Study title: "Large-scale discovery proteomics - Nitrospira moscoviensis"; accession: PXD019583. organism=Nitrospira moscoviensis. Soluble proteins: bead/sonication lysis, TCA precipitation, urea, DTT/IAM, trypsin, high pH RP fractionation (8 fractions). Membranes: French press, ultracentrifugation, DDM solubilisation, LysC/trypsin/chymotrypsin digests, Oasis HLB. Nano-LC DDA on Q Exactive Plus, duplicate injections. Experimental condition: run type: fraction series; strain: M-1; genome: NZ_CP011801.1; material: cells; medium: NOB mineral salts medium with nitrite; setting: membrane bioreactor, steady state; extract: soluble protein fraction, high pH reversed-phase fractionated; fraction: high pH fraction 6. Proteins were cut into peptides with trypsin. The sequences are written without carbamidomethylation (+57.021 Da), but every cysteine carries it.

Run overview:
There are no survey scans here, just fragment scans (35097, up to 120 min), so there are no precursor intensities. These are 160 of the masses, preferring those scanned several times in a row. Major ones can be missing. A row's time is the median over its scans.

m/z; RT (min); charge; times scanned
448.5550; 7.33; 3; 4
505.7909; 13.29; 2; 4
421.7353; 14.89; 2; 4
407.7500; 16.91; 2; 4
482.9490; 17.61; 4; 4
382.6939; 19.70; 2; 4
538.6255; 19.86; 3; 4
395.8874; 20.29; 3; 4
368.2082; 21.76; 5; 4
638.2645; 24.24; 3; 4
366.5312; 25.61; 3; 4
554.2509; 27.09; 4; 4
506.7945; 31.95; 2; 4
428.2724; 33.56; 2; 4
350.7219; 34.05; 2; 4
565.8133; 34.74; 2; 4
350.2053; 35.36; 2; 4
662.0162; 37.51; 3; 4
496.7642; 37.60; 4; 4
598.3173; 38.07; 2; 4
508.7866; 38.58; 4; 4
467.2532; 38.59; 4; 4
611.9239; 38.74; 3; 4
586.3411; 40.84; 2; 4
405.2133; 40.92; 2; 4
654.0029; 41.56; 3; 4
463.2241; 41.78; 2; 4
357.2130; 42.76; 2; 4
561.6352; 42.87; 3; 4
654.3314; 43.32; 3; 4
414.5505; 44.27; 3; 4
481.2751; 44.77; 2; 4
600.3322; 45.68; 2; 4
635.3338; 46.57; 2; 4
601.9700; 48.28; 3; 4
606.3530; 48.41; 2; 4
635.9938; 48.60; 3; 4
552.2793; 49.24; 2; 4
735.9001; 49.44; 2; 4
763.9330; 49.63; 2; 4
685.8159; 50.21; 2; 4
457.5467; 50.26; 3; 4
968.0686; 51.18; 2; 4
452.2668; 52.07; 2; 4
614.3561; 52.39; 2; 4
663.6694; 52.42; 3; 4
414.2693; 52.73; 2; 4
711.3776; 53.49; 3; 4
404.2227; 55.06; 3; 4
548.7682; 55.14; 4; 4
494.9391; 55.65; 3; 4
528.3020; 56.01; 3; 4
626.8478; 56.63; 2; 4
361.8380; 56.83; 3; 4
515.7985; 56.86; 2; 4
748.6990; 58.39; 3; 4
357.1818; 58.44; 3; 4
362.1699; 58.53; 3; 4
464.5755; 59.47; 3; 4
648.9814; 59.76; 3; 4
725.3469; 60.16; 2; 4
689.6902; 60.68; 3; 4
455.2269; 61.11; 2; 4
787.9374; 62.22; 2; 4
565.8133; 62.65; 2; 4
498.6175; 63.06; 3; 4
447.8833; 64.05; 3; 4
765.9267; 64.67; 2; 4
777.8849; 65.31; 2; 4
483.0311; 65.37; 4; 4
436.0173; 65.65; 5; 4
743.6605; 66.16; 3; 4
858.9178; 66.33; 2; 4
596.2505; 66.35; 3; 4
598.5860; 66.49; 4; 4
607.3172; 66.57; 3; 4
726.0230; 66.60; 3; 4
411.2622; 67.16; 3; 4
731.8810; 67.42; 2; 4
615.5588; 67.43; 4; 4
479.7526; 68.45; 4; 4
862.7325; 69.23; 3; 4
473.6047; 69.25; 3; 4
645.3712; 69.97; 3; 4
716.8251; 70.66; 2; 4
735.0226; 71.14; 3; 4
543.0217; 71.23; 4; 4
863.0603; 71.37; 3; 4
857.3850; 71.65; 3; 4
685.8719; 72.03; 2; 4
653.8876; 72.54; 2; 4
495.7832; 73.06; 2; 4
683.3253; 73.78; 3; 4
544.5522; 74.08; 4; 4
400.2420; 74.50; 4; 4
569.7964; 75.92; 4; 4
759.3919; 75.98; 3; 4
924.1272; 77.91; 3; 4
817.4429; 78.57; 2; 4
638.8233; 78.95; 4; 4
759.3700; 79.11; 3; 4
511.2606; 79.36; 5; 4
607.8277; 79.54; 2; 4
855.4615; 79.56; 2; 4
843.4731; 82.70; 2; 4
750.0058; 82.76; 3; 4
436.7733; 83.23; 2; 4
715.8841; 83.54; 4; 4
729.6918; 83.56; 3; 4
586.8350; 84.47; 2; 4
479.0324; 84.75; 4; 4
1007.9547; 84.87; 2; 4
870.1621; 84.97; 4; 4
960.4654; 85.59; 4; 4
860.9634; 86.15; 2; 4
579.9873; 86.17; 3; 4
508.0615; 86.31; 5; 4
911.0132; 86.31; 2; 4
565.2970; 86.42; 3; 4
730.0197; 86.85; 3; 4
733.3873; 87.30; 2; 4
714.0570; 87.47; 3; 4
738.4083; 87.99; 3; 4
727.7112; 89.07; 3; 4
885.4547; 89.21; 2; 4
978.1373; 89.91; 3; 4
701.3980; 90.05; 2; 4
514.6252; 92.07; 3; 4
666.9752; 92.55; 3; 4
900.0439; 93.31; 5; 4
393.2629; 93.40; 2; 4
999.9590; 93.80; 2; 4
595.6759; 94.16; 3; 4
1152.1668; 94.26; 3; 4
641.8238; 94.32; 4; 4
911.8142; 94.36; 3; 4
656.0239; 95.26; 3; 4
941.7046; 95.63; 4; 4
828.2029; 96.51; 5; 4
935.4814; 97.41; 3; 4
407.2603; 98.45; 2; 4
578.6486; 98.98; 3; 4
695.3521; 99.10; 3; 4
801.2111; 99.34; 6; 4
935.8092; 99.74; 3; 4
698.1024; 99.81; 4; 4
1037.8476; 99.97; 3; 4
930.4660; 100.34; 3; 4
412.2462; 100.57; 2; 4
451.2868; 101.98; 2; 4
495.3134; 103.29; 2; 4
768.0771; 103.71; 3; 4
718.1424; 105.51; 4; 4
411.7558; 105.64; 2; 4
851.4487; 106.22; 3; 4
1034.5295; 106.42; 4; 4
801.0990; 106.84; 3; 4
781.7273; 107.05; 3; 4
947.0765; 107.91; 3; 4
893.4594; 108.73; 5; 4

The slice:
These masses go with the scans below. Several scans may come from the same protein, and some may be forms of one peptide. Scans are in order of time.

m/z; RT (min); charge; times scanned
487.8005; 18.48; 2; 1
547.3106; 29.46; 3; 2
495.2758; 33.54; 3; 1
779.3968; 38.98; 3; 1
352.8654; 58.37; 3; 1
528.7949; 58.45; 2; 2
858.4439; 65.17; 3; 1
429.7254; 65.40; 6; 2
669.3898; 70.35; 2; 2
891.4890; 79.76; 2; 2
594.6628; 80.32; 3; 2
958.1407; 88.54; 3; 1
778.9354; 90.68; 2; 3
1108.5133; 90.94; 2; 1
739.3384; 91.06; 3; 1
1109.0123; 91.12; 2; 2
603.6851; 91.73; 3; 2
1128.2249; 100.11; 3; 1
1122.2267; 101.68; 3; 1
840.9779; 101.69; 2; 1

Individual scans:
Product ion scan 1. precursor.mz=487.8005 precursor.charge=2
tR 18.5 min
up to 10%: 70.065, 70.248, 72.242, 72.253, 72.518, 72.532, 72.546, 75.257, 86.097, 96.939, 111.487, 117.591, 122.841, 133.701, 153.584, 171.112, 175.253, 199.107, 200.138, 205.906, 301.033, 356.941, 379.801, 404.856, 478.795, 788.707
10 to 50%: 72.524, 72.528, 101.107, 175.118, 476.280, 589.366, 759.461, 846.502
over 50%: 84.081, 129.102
What each peak is:
* 84.081 = immonium K-NH3
* 846.502 = y8
* 759.461 = y7
* 175.118 = y1
* 101.107 = a1
* 589.366 = y5
* 476.280 = y4
* 86.097 = immonium L/I
* 478.795 = prec-H2O++
* 199.107 = b2-NH3
Top hit: KSGLLLTSR
Confidence: 99%
Source protein: Beta sliding clamp (dnaN, A0A0K2G663)

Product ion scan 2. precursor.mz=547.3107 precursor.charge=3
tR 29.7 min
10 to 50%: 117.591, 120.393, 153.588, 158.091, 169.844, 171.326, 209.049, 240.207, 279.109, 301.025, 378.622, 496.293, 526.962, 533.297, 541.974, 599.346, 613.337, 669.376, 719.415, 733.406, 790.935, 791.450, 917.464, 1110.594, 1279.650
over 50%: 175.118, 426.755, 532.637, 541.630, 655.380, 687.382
What each peak is:
* 541.630 = prec-NH3+++
* 175.118 = y1
* 687.382 = y6
* 426.755 = b7++
* 917.464 = y8
* 496.293 = b4-NH3
* 158.091 = y1-NH3
* 669.376 = b12++
* 733.406 = b13++
Top hit: RLSRPLETPSSLQR
Confidence: 90%
Source protein: Response regulatory domain-containing protein (NITMOv2_4039, A0A0K2GHJ5)

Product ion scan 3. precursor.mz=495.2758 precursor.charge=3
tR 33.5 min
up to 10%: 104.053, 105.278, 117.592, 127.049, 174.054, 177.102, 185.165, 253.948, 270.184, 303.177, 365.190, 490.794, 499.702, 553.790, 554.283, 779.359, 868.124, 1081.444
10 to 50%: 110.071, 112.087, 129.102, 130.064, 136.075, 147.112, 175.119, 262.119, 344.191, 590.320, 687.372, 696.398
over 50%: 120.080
What each peak is:
* 590.320 = y5
* 175.119 = y1
* 696.398 = b6
* 687.372 = y6
* 344.191 = y6++
* 112.087 = immonium R-NH3
* 303.177 = y2
Top hit: LSRPLETPSSLQR
Confidence: 90%
Source protein: Response regulatory domain-containing protein (NITMOv2_4039, A0A0K2GHJ5)

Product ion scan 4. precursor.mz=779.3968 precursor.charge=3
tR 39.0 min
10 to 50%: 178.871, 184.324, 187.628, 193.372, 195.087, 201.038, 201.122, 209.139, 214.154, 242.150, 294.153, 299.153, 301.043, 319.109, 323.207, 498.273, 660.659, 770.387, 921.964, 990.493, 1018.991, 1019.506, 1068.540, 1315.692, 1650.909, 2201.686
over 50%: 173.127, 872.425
What each peak is:
* 872.425 = y17++
* 173.127 = a2
* 921.964 = y18++
* 1068.540 = y21++
* 201.122 = b2
* 294.153 = internal VGH
* 1018.991 = y20++
* 990.493 = y19++
* 770.387 = y16-H2O++
* 195.087 = internal GH
* 498.273 = y4-NH3
Top hit: TVVGHVWQAQESAGAGATAPSRR
Confidence: 60%
Source protein: Response regulatory domain-containing protein (NITMOv2_4039, A0A0K2GHJ5), if the peptide is right

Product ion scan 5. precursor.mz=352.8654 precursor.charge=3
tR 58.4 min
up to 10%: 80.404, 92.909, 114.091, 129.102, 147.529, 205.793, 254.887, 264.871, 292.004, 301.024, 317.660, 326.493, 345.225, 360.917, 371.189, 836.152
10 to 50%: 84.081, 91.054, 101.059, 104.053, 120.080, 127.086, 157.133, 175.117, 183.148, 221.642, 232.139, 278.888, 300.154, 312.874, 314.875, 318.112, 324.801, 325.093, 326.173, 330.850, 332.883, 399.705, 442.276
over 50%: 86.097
What each peak is:
* 86.097 = immonium L/I
* 442.276 = y4
* 300.154 = b3
* 221.642 = y4++
* 157.133 = a2
* 104.053 = immonium M
* 232.139 = y2
* 175.117 = y1
* 318.112 = internal DAM
* 345.225 = y3
* 371.189 = b4
Top hit: AIDAMIPIGR
Confidence: 99%
Source protein: ATP synthase subunit alpha (atpA, A0A0K2G725)

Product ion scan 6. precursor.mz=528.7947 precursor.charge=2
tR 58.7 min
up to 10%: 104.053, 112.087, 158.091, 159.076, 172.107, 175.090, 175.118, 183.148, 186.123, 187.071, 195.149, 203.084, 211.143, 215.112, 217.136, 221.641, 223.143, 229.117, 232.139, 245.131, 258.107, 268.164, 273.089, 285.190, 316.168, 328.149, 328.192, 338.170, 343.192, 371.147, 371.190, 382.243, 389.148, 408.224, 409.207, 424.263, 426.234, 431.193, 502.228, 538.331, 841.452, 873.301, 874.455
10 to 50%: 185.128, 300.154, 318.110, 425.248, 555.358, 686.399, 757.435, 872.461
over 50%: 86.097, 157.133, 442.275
Same neutral mass as scan 5, at another charge and at about the same time. Recurring here: that scan's b3, b4, y1, y2 and y4.
What each peak is:
* 157.133 = a2
* 442.275 = y4
* 86.097 = immonium L/I
* 872.461 = y8
* 185.128 = b2
* 300.154 = b3
* 757.435 = y7
* 555.358 = y5
* 686.399 = y6
* 318.110 = internal DAM
* 425.248 = y4-NH3
* 371.190 = b4
* 175.118 = y1
* 104.053 = immonium M
* 183.148 = internal IP-CO
* 211.143 = internal IP
* 229.117 = internal ID
* 187.071 = internal DA
* 232.139 = y2
* 502.228 = b5
* 431.193 = internal IDAM
* 424.263 = y4-H2O
* 203.084 = internal AM
* 112.087 = immonium R-NH3
* 217.136 = internal MI-CO
* 215.112 = y2-NH3
* 159.076 = internal DA-CO
* 268.164 = internal PIG
* 538.331 = y5-NH3
* 158.091 = y1-NH3
* 175.090 = internal AM-CO
* 245.131 = internal MI
* 316.168 = internal AMI
Top hit: AIDAMIPIGR
Confidence: 99%
Source protein: ATP synthase subunit alpha (atpA, A0A0K2G725)

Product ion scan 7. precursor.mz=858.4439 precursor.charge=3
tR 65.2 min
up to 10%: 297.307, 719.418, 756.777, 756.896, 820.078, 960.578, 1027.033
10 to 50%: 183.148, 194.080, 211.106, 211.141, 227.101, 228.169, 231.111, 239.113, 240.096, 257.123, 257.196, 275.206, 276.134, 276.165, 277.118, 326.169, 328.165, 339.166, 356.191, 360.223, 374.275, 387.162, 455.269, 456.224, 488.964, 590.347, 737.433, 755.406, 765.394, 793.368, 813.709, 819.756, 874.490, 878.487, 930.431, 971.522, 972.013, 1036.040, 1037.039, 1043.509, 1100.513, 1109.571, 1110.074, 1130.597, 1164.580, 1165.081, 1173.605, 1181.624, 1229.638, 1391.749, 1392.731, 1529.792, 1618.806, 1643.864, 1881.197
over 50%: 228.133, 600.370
What each peak is:
* 228.133 = b2
* 600.370 = y5
* 211.106 = b2-NH3
* 1110.074 = y18++ isotope
* 737.433 = y6
* 356.191 = b3
* 1392.731 = y11
* 1165.081 = y19-NH3++
* 1529.792 = y12
* 765.394 = y12++
* 275.206 = y2
* 1109.571 = y18++
* 326.169 = internal PEV
* 374.275 = y3
* 227.101 = internal PE
* 1130.597 = y9
* 257.123 = internal QQ
* 878.487 = y14++
* 228.169 = internal VK
* 1036.040 = y17++
* 1164.580 = b10-NH3
* 1173.605 = y19++
* 277.118 = internal FE
* 971.522 = y16++
* 339.166 = b3-NH3
* 874.490 = y7
* 276.134 = internal QF
* 1100.513 = b18++
* 257.196 = y2-H2O
* 1027.033 = y17-H2O++
* 756.896 = y12-NH3++
* 719.418 = y6-H2O
Top hit: VQQFEADLLHYVQQHHPEVKK
Confidence: 99%
Source protein: ATP synthase subunit alpha (atpA, A0A0K2G725)

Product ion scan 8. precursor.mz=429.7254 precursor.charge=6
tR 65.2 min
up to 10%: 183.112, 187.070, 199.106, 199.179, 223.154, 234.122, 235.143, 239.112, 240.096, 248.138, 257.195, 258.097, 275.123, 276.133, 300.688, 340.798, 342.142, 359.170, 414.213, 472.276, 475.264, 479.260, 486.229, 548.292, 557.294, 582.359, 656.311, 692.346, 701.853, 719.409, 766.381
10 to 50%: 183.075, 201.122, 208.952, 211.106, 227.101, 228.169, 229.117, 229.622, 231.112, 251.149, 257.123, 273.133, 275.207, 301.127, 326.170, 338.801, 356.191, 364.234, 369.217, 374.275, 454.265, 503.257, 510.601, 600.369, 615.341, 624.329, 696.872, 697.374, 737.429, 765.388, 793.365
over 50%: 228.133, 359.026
Same neutral mass as scan 7, in a different charge state and at about the same time. The peaks in common include scan 7's b2, b3, y2, y3, y5, y6 and y12++.
What each peak is:
* 228.133 = b2
* 356.191 = b3
* 600.369 = y5
* 211.106 = b2-NH3
* 697.374 = y11++ isotope
* 510.601 = y12+++
* 696.872 = y11++
* 326.170 = internal PEV
* 765.388 = y12++
* 275.207 = y2
* 374.275 = y3
* 624.329 = y15+++
* 454.265 = internal PEVK
* 364.234 = internal LLH
* 615.341 = y10++
* 737.429 = y6
* 503.257 = b4
* 369.217 = y6++
* 486.229 = b4-NH3
* 479.260 = internal DLLH
* 548.292 = y13+++
* 414.213 = internal LHY
* 557.294 = y9-NH3++
* 300.688 = y5++
* 719.409 = y6-H2O
* 582.359 = y5-H2O
* 257.195 = y2-H2O
* 475.264 = a4
Top hit: VQQFEADLLHYVQQHHPEVKK
Confidence: 99%
Source protein: ATP synthase subunit alpha (atpA, A0A0K2G725)

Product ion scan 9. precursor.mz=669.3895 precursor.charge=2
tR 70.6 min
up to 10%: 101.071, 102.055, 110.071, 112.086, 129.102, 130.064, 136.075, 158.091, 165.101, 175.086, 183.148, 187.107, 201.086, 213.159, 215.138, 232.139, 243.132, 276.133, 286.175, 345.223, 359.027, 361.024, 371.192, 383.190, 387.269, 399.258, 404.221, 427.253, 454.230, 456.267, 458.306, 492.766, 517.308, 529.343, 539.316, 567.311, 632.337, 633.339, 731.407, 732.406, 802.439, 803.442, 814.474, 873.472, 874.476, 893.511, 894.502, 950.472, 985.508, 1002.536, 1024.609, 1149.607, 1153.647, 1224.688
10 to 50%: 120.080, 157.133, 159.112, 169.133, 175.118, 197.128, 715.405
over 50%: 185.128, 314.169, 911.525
What each peak is:
* 911.525 = y9
* 185.128 = b2
* 314.169 = b3
* 157.133 = a2
* 715.405 = y7
* 197.128 = internal PV
* 169.133 = internal PV-CO
* 175.118 = y1
* 215.138 = internal EI-CO
* 456.267 = y9++
* 201.086 = internal AE
* 529.343 = y5
* 286.175 = a3
* 814.474 = y8
* 102.055 = immonium E
* 399.258 = a4
* 1153.647 = y11
* 232.139 = y2
* 1024.609 = y10
* 567.311 = internal PVGEAL
* 243.132 = internal EI
* 894.502 = y9-NH3
* 893.511 = y9-H2O
* 454.230 = internal PVGEA
* 427.253 = b4
* 345.223 = y3
* 383.190 = internal PVGE
* 1224.688 = y12
* 158.091 = y1-NH3
* 371.192 = internal GEAL
* 112.086 = immonium R-NH3
* 458.306 = y4
Top hit: IAEIPVGEALIGR
Confidence: 99%
Source protein: ATP synthase subunit alpha (atpA, A0A0K2G725)
Probable co-eluting peptide: SVFQAAVDLTGAR (2+, m/z 667.85): b2 187.107, y4 404.221, y5 517.308, y6 632.337, y8 802.439, y9 873.472

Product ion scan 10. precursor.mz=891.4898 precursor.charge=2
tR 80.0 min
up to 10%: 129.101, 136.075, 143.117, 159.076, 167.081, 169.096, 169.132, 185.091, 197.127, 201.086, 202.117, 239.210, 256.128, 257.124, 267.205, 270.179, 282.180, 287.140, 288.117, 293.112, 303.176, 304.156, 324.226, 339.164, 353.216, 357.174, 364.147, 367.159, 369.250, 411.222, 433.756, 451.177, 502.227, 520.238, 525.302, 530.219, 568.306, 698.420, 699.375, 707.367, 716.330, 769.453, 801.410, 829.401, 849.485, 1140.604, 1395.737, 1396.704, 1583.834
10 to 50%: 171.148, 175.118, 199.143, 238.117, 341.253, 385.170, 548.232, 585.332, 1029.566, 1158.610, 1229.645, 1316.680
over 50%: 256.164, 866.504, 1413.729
What each peak is:
* 256.164 = b3
* 1413.729 = y13
* 866.504 = y8
* 199.143 = b2
* 171.148 = a2
* 1029.566 = y9
* 585.332 = y5
* 341.253 = a4
* 385.170 = internal PSAE
* 1158.610 = y10
* 1316.680 = y12
* 175.118 = y1
* 548.232 = internal PSAEY
* 238.117 = internal PSA-H2O
* 1229.645 = y11
* 185.091 = internal PS
* 256.128 = internal PSA
* 270.179 = internal VGL
* 167.081 = internal PS-H2O
* 769.453 = y7
* 568.306 = y5-NH3
* 1583.834 = y15
* 698.420 = y6
* 369.250 = b4
* 282.180 = internal PAL
* 288.117 = internal SAE
* 1396.704 = y13-NH3
* 159.076 = internal SA
* 364.147 = internal AEY
* 707.367 = y13++
* 433.756 = y8++
* 136.075 = immonium Y
* 169.096 = internal PA
* 849.485 = y8-NH3
* 304.156 = y2
* 293.112 = internal EY
* 201.086 = internal AE
* 1140.604 = y10-H2O
* 353.216 = internal ALPA
* 411.222 = internal PAIE
* 451.177 = internal SAEY
Top hit: VVGLPSAEYPALPAIER
Confidence: 99%
Source protein: Beta sliding clamp (dnaN, A0A0K2G663)

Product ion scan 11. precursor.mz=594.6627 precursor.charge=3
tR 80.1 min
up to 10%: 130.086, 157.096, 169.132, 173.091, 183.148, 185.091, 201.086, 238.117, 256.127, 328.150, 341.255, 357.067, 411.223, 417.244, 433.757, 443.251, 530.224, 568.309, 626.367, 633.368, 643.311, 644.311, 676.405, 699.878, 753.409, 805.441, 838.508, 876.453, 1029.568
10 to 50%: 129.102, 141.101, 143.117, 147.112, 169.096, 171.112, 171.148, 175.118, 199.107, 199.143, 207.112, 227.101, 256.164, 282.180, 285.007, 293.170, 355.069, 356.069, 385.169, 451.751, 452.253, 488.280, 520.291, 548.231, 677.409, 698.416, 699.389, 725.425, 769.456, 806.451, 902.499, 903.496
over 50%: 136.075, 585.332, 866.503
The same neutral mass as scan 10, in a different charge state and at about the same time. Recurring here: scan 10's b3, y1, y5, y6, y7, y8, y8++ and y9.
What each peak is:
* 585.332 = y5
* 866.503 = y8
* 136.075 = immonium Y
* 169.096 = internal PA
* 175.118 = y1
* 171.112 = internal GL
* 171.148 = a2
* 256.164 = b3
* 143.117 = internal GL-CO
* 385.169 = internal PSAE
* 293.170 = y5++
* 199.143 = b2
* 488.280 = y4
* 141.101 = internal PA-CO
* 282.180 = internal PAL
* 698.416 = y6
* 129.102 = internal VG-CO
* 769.456 = y7
* 548.231 = internal PSAEY
* 256.127 = internal PSA
* 201.086 = internal AE
* 238.117 = internal PSA-H2O
* 185.091 = internal PS
* 417.244 = y3
* 753.409 = b8
* 568.309 = y5-NH3
* 173.091 = internal AE-CO
* 433.757 = y8++
* 157.096 = internal VG
* 1029.568 = y9
* 411.223 = internal PAIE
Top hit: VVGLPSAEYPALPAIER
Confidence: 99%
Source protein: Beta sliding clamp (dnaN, A0A0K2G663)

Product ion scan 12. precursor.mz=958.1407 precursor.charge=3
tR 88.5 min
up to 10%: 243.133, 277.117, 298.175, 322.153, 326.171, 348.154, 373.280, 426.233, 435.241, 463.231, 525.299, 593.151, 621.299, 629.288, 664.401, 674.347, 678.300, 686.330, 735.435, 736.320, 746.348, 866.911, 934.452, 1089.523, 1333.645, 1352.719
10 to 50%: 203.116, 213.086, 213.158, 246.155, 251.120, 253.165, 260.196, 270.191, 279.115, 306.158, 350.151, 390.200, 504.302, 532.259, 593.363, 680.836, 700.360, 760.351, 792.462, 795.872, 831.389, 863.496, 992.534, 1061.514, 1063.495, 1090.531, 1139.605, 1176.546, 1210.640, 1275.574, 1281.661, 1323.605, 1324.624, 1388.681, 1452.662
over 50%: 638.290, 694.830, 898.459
What each peak is:
* 638.290 = b11++
* 694.830 = b12++
* 1063.495 = b9
* 863.496 = y9
* 795.872 = b14++
* 792.462 = y8
* 760.351 = b13++
* 1139.605 = y11
* 831.389 = b15++
* 1210.640 = y12
* 992.534 = y10
* 213.086 = internal PD
* 593.363 = y5
* 213.158 = b2
* 1275.574 = b11
* 260.196 = y2
* 1352.719 = y14
* 277.117 = internal FE
* 629.288 = b11-H2O++
* 326.171 = internal PDI
* 866.911 = b16++
* 664.401 = y6
* 373.280 = y3
* 348.154 = internal AFE
* 934.452 = b8
* 735.435 = y7
Top hit: VIVHTSHCEPDIMAAAFEAGAAGYLIK at M+1
Confidence: 99%
Source protein: Response regulatory domain-containing protein (NITMOv2_4039, A0A0K2GHJ5)

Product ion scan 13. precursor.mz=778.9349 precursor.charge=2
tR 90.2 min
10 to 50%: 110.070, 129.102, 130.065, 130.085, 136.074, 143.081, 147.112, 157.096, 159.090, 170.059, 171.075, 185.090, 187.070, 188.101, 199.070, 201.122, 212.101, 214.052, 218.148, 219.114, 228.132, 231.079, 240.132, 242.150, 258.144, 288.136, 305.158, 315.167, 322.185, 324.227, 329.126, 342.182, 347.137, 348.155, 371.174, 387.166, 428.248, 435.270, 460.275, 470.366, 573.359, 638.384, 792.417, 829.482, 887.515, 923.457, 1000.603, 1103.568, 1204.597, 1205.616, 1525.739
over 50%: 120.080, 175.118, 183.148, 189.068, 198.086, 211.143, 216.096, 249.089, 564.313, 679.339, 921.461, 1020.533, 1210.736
What each peak is:
* 216.096 = b2
* 198.086 = b2-H2O
* 1210.736 = y11
* 129.102 = y1-H2O
* 887.515 = y8
* 188.101 = a2
* 147.112 = y1
* 1000.603 = y9
* 329.126 = b3-H2O
* 201.122 = y2-NH3
* 218.148 = y2
* 324.227 = internal PIL
* 573.359 = y5
* 428.248 = internal ILSN
* 460.275 = y4
* 130.085 = y1-NH3
* 638.384 = internal PILSNI
* 199.070 = b2-NH3
* 342.182 = internal MPI
* 315.167 = internal LSN
* 347.137 = b3
Top hit: NTMPILSNILLEAK
Confidence: 99%
Source protein: Beta sliding clamp (dnaN, A0A0K2G663)
Probable co-eluting peptide: MGVTM(ox)VELDELFR (2+, m/z 778.37): y1 175.118, b2 189.068, b3 288.136, y2 322.185, y3 435.270, y4 564.313, y5 679.339, y6 792.417, y7 921.461, y8 1020.533

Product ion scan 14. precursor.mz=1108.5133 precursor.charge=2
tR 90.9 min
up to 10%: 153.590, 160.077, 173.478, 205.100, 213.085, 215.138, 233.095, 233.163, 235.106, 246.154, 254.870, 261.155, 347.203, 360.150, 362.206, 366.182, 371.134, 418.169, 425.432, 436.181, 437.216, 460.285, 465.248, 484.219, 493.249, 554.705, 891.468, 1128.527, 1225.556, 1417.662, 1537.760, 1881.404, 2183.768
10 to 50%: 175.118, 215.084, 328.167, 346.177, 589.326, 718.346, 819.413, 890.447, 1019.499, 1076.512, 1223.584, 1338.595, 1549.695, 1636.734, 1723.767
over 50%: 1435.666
What each peak is:
* 1435.666 = y13
* 1223.584 = y11
* 328.167 = b3-H2O
* 1076.512 = y10
* 215.084 = b2-H2O
* 890.447 = y8
* 1723.767 = y16
* 1636.734 = y15
* 346.177 = b3
* 1549.695 = y14
* 718.346 = y13++
* 1019.499 = y9
* 1338.595 = y12
* 589.326 = y5
* 175.118 = y1
* 819.413 = y7
* 215.138 = internal TL
* 233.095 = b2
* 460.285 = y4
* 246.154 = y2
* 465.248 = a4
* 235.106 = internal FS
* 205.100 = a2
* 213.085 = internal PD
* 1417.662 = y13-H2O
* 362.206 = internal TLF
* 347.203 = y3
* 360.150 = internal PDF
* 493.249 = b4
* 436.181 = internal FSSN
Top hit: MTLFSSNPDFGEATEELTAR
Confidence: 99%
Source protein: Beta sliding clamp (dnaN, A0A0K2G663)

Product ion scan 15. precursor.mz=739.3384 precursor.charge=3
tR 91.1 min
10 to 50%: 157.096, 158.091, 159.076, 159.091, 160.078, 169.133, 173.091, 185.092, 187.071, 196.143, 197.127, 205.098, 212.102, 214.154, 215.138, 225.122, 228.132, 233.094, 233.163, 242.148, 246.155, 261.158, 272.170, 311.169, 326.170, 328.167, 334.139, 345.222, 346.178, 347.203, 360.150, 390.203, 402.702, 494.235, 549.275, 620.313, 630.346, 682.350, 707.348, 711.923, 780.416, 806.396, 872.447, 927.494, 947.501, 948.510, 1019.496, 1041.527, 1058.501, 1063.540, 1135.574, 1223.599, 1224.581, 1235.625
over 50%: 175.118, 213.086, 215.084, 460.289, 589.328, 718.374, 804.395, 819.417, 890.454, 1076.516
The same neutral mass as scan 14, at another charge and at about the same time. The peaks in common include that scan's y2, y3, y4, y5, y7, y8, y9 and y10.
What each peak is:
* 213.086 = internal PD
* 819.417 = y7
* 890.454 = y8
* 718.374 = y6
* 589.328 = y5
* 175.118 = y1
* 1076.516 = y10
* 215.084 = b2-H2O
* 460.289 = y4
* 347.203 = y3
* 328.167 = b3-H2O
* 197.127 = internal TL-H2O
* 215.138 = internal TL
* 205.098 = a2
* 233.163 = internal LF-CO
* 233.094 = b2
* 187.071 = internal GE
* 246.155 = y2
* 261.158 = internal LF
* 185.092 = internal PD-CO
* 1019.496 = y9
* 158.091 = y1-NH3
* 173.091 = internal AT
* 872.447 = y8-H2O
* 1058.501 = y10-H2O
* 334.139 = internal FGE
* 212.102 = internal NP
* 346.178 = b3
* 159.076 = internal GE-CO
Top hit: MTLFSSNPDFGEATEELTAR
Confidence: 99%
Source protein: Beta sliding clamp (dnaN, A0A0K2G663)

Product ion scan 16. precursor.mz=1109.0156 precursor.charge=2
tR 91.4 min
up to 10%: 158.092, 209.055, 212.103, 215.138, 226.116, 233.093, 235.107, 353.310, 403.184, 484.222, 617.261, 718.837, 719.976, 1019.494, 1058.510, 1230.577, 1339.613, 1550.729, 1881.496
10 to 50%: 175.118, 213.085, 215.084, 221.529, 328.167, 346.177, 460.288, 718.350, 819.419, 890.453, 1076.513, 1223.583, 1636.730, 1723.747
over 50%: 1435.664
What each peak is:
* 1435.664 = y13
* 1223.583 = y11
* 215.084 = b2-H2O
* 1076.513 = y10
* 328.167 = b3-H2O
* 175.118 = y1
* 890.453 = y8
* 1723.747 = y16
* 460.288 = y4
* 1636.730 = y15
* 819.419 = y7
* 346.177 = b3
* 213.085 = internal PD
* 1019.494 = y9
* 215.138 = internal TL
* 233.093 = b2
* 235.107 = internal FS
* 212.103 = internal NP
* 1058.510 = y10-H2O
* 158.092 = y1-NH3
Top hit: MTLFSSNPDFGEATEELTAR at M+1
Confidence: 99%
Source protein: Beta sliding clamp (dnaN, A0A0K2G663)

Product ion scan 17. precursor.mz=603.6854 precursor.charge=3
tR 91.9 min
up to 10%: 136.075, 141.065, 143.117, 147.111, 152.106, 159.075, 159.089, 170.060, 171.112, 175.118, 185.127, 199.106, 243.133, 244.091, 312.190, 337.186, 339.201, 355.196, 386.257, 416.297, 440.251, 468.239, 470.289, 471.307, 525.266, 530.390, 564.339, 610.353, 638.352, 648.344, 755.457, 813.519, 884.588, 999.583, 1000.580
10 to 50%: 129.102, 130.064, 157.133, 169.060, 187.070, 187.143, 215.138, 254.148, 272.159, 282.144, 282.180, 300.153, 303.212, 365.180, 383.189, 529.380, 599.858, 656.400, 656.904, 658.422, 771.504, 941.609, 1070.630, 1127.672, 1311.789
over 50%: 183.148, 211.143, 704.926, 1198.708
What each peak is:
* 183.148 = internal PL-CO
* 1198.708 = y11
* 211.143 = internal PL
* 704.926 = y13++
* 187.070 = b2
* 383.189 = b4-H2O
* 941.609 = y8
* 658.422 = y5
* 1127.672 = y10
* 771.504 = y6
* 599.858 = y11++
* 529.380 = y4
* 282.180 = internal PLA
* 215.138 = internal LT
* 169.060 = b2-H2O
* 282.144 = b3-H2O
* 303.212 = y2
* 300.153 = b3
* 187.143 = internal LT-CO
* 1311.789 = y12
* 656.904 = y12++ isotope
* 656.400 = y12++
* 272.159 = a3
* 157.133 = internal LA-CO
* 129.102 = y1-H2O
* 416.297 = y3
* 171.112 = internal GL
* 564.339 = y10++
* 185.127 = internal LA
* 468.239 = internal PLAGE
* 884.588 = y7
* 143.117 = internal GL-CO
* 755.457 = y14++
* 199.106 = internal TP
* 471.307 = y8++
* 244.091 = internal GEG
* 339.201 = internal PLAG
* 147.111 = y1
* 159.075 = a2
* 525.266 = internal PLAGEG
* 312.190 = internal LTP
* 243.133 = internal LE
* 386.257 = y6++
Top hit: EGLTPLAGEGLLELIRK
Confidence: 99%
Source protein: Beta sliding clamp (dnaN, A0A0K2G663)

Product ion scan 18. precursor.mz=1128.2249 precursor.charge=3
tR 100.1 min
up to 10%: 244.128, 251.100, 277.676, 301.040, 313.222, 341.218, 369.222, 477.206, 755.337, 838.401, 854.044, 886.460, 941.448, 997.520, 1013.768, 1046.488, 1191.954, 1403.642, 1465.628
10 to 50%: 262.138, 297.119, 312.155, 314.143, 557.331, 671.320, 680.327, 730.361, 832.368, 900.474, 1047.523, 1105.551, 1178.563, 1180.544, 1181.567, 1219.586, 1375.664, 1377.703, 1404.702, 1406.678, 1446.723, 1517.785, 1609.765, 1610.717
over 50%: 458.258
What each peak is:
* 458.258 = y4
* 1219.586 = y11
* 262.138 = y2
* 1047.523 = y9
* 1446.723 = y14
* 312.155 = internal DVP
* 1375.664 = y13
* 314.143 = b3
* 671.320 = b12-H2O++
* 832.368 = b7-NH3
* 680.327 = b12++
* 557.331 = y5
* 1609.765 = y15
* 900.474 = y8
* 297.119 = b3-NH3
* 1403.642 = b26-H2O++
* 341.218 = internal QVL
* 244.128 = y2-H2O
* 886.460 = b16++
* 477.206 = b4
Top hit: QGQYKPM(ox)PVADQVLSIYAGVN(deam)GFLDDVPVDK at M+2
Confidence: 90%
Source protein: ATP synthase subunit alpha (atpA, A0A0K2G725)

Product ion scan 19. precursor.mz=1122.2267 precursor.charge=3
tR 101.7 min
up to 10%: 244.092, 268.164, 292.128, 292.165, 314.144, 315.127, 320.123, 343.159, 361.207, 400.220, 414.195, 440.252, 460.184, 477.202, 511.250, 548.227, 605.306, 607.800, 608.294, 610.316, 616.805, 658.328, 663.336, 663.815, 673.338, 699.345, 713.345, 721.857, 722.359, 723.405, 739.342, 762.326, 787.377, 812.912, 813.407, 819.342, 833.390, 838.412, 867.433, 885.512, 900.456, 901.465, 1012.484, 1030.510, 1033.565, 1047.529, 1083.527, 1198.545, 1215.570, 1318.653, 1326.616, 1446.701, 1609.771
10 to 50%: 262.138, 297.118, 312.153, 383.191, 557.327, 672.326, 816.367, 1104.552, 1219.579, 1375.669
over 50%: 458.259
What each peak is:
* 458.259 = y4
* 262.138 = y2
* 1219.579 = y11
* 672.326 = b12++
* 557.327 = y5
* 1375.669 = y13
* 816.367 = b7-NH3
* 1104.552 = y10
* 312.153 = internal DVP
* 383.191 = internal PVAD
* 297.118 = b3-NH3
* 663.815 = b12-NH3++
* 608.294 = b11++
* 511.250 = internal PVADQ
* 244.092 = internal DQ
* 315.127 = internal ADQ
* 1446.701 = y14
* 314.144 = b3
* 722.359 = b13++ isotope
* 833.390 = b7
* 721.857 = b13++
* 813.407 = b15-NH3++
* 787.377 = y7
* 1012.484 = b9-NH3
* 1609.771 = y15
* 713.345 = b13-NH3++
* 812.912 = b15-H2O++
* 320.123 = internal N(deam)GF
* 440.252 = y4-H2O
* 292.128 = internal QY
* 1215.570 = b11
* 610.316 = internal PVADQV
* 1047.529 = y9
* 901.465 = y8 isotope
* 1198.545 = b11-NH3
* 477.202 = b4
* 1083.527 = b10-NH3
* 900.456 = y8
* 1030.510 = y9-NH3
* 605.306 = b5
* 268.164 = internal PVA
* 343.159 = internal DQV
* 414.195 = internal VADQ
* 361.207 = y3
* 460.184 = b4-NH3
* 292.165 = internal YK
* 1318.653 = y12
* 1326.616 = b12-NH3
Top hit: QGQYKPMPVADQVLSIYAGVN(deam)GFLDDVPVDK
Confidence: 99%
Source protein: ATP synthase subunit alpha (atpA, A0A0K2G725)

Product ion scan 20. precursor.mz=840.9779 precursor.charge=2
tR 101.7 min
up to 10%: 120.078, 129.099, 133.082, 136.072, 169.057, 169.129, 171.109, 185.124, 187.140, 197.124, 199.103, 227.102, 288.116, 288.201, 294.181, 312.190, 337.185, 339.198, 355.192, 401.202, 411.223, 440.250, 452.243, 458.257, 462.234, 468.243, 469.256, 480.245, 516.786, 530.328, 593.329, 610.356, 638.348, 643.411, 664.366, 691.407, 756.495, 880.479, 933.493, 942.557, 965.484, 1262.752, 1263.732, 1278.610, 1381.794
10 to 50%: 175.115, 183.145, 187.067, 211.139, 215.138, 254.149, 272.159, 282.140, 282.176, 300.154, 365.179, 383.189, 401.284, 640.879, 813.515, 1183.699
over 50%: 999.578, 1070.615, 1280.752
Relative to scan 17, this peptide measures about 128.09 Da lighter. Recurring here: scan 17's b3. Shifted by that mass: that scan's y3 to 288.201 (y2 here), y4 to 401.284 (y3 here), y5 to 530.328 (y4 here), y6 to 643.411 (y5 here), y7 to 756.495 (y6 here).
What each peak is:
* 1280.752 = y12
* 1070.615 = y10
* 999.578 = y9
* 383.189 = b4-H2O
* 813.515 = y7
* 300.154 = b3
* 1183.699 = y11
* 215.138 = internal LT
* 640.879 = y12++
* 272.159 = a3
* 401.284 = y3
* 942.557 = y8
* 401.202 = b4
* 643.411 = y5
* 530.328 = y4
* 468.243 = internal PLAGE
* 312.190 = internal LTP
* 480.245 = b5-H2O
* 1381.794 = y13
* 288.201 = y2
* 756.495 = y6
* 664.366 = b7-H2O
* 593.329 = b6-H2O
* 1263.732 = y12-NH3
* 1262.752 = y12-H2O
* 691.407 = y13++
* 294.181 = internal LTP-H2O
Top hit: EGLTPLAGEGLLELIR
Confidence: 99%
Source protein: Beta sliding clamp (dnaN, A0A0K2G663)

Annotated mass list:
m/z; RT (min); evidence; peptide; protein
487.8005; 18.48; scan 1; KSGLLLTSR; dnaN
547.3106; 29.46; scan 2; RLSRPLETPSSLQR; Response regulatory domain-containing protein (A0A0K2GHJ5)
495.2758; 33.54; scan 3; LSRPLETPSSLQR; Response regulatory domain-containing protein (A0A0K2GHJ5)
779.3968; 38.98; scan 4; TVVGHVWQAQESAGAGATAPSRR (uncertain); Response regulatory domain-containing protein (A0A0K2GHJ5), if the peptide is right
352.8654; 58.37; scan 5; AIDAMIPIGR; atpA
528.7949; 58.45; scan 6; AIDAMIPIGR; atpA
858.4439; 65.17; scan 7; VQQFEADLLHYVQQHHPEVKK; atpA
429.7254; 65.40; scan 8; VQQFEADLLHYVQQHHPEVKK; atpA
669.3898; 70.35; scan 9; IAEIPVGEALIGR; atpA
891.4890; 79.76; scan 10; VVGLPSAEYPALPAIER; dnaN
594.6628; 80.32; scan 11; VVGLPSAEYPALPAIER; dnaN
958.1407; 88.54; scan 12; VIVHTSHCEPDIMAAAFEAGAAGYLIK at M+1; Response regulatory domain-containing protein (A0A0K2GHJ5)
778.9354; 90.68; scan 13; NTMPILSNILLEAK; dnaN
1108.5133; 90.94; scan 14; MTLFSSNPDFGEATEELTAR; dnaN
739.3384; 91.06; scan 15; MTLFSSNPDFGEATEELTAR; dnaN
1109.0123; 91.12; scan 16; MTLFSSNPDFGEATEELTAR at M+1; dnaN
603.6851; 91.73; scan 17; EGLTPLAGEGLLELIRK; dnaN
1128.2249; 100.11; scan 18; QGQYKPM(ox)PVADQVLSIYAGVN(deam)GFLDDVPVDK at M+2; atpA
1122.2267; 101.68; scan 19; QGQYKPMPVADQVLSIYAGVN(deam)GFLDDVPVDK; atpA
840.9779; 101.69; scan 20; EGLTPLAGEGLLELIR; dnaN

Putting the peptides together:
- Scans 1, 10, 11, 13, 14, 15, 16, 17 and 20: 6 peptides of Beta sliding clamp (dnaN, A0A0K2G663). These scans cover residues 25-38, 107-140, 236-244 and 299-318 of its 375 residues.
- Scans 2, 3 and 12: 3 peptides of Response regulatory domain-containing protein (NITMOv2_4039, A0A0K2GHJ5). These scans cover residues 78-104 and 138-151 of its 152 residues. Scan 4 may belong here too.
- Scans 5, 6, 7, 8, 9, 18 and 19: 4 peptides of ATP synthase subunit alpha (atpA, A0A0K2G725). These scans cover residues 94-106, 152-161 and 422-473 of its 505 residues.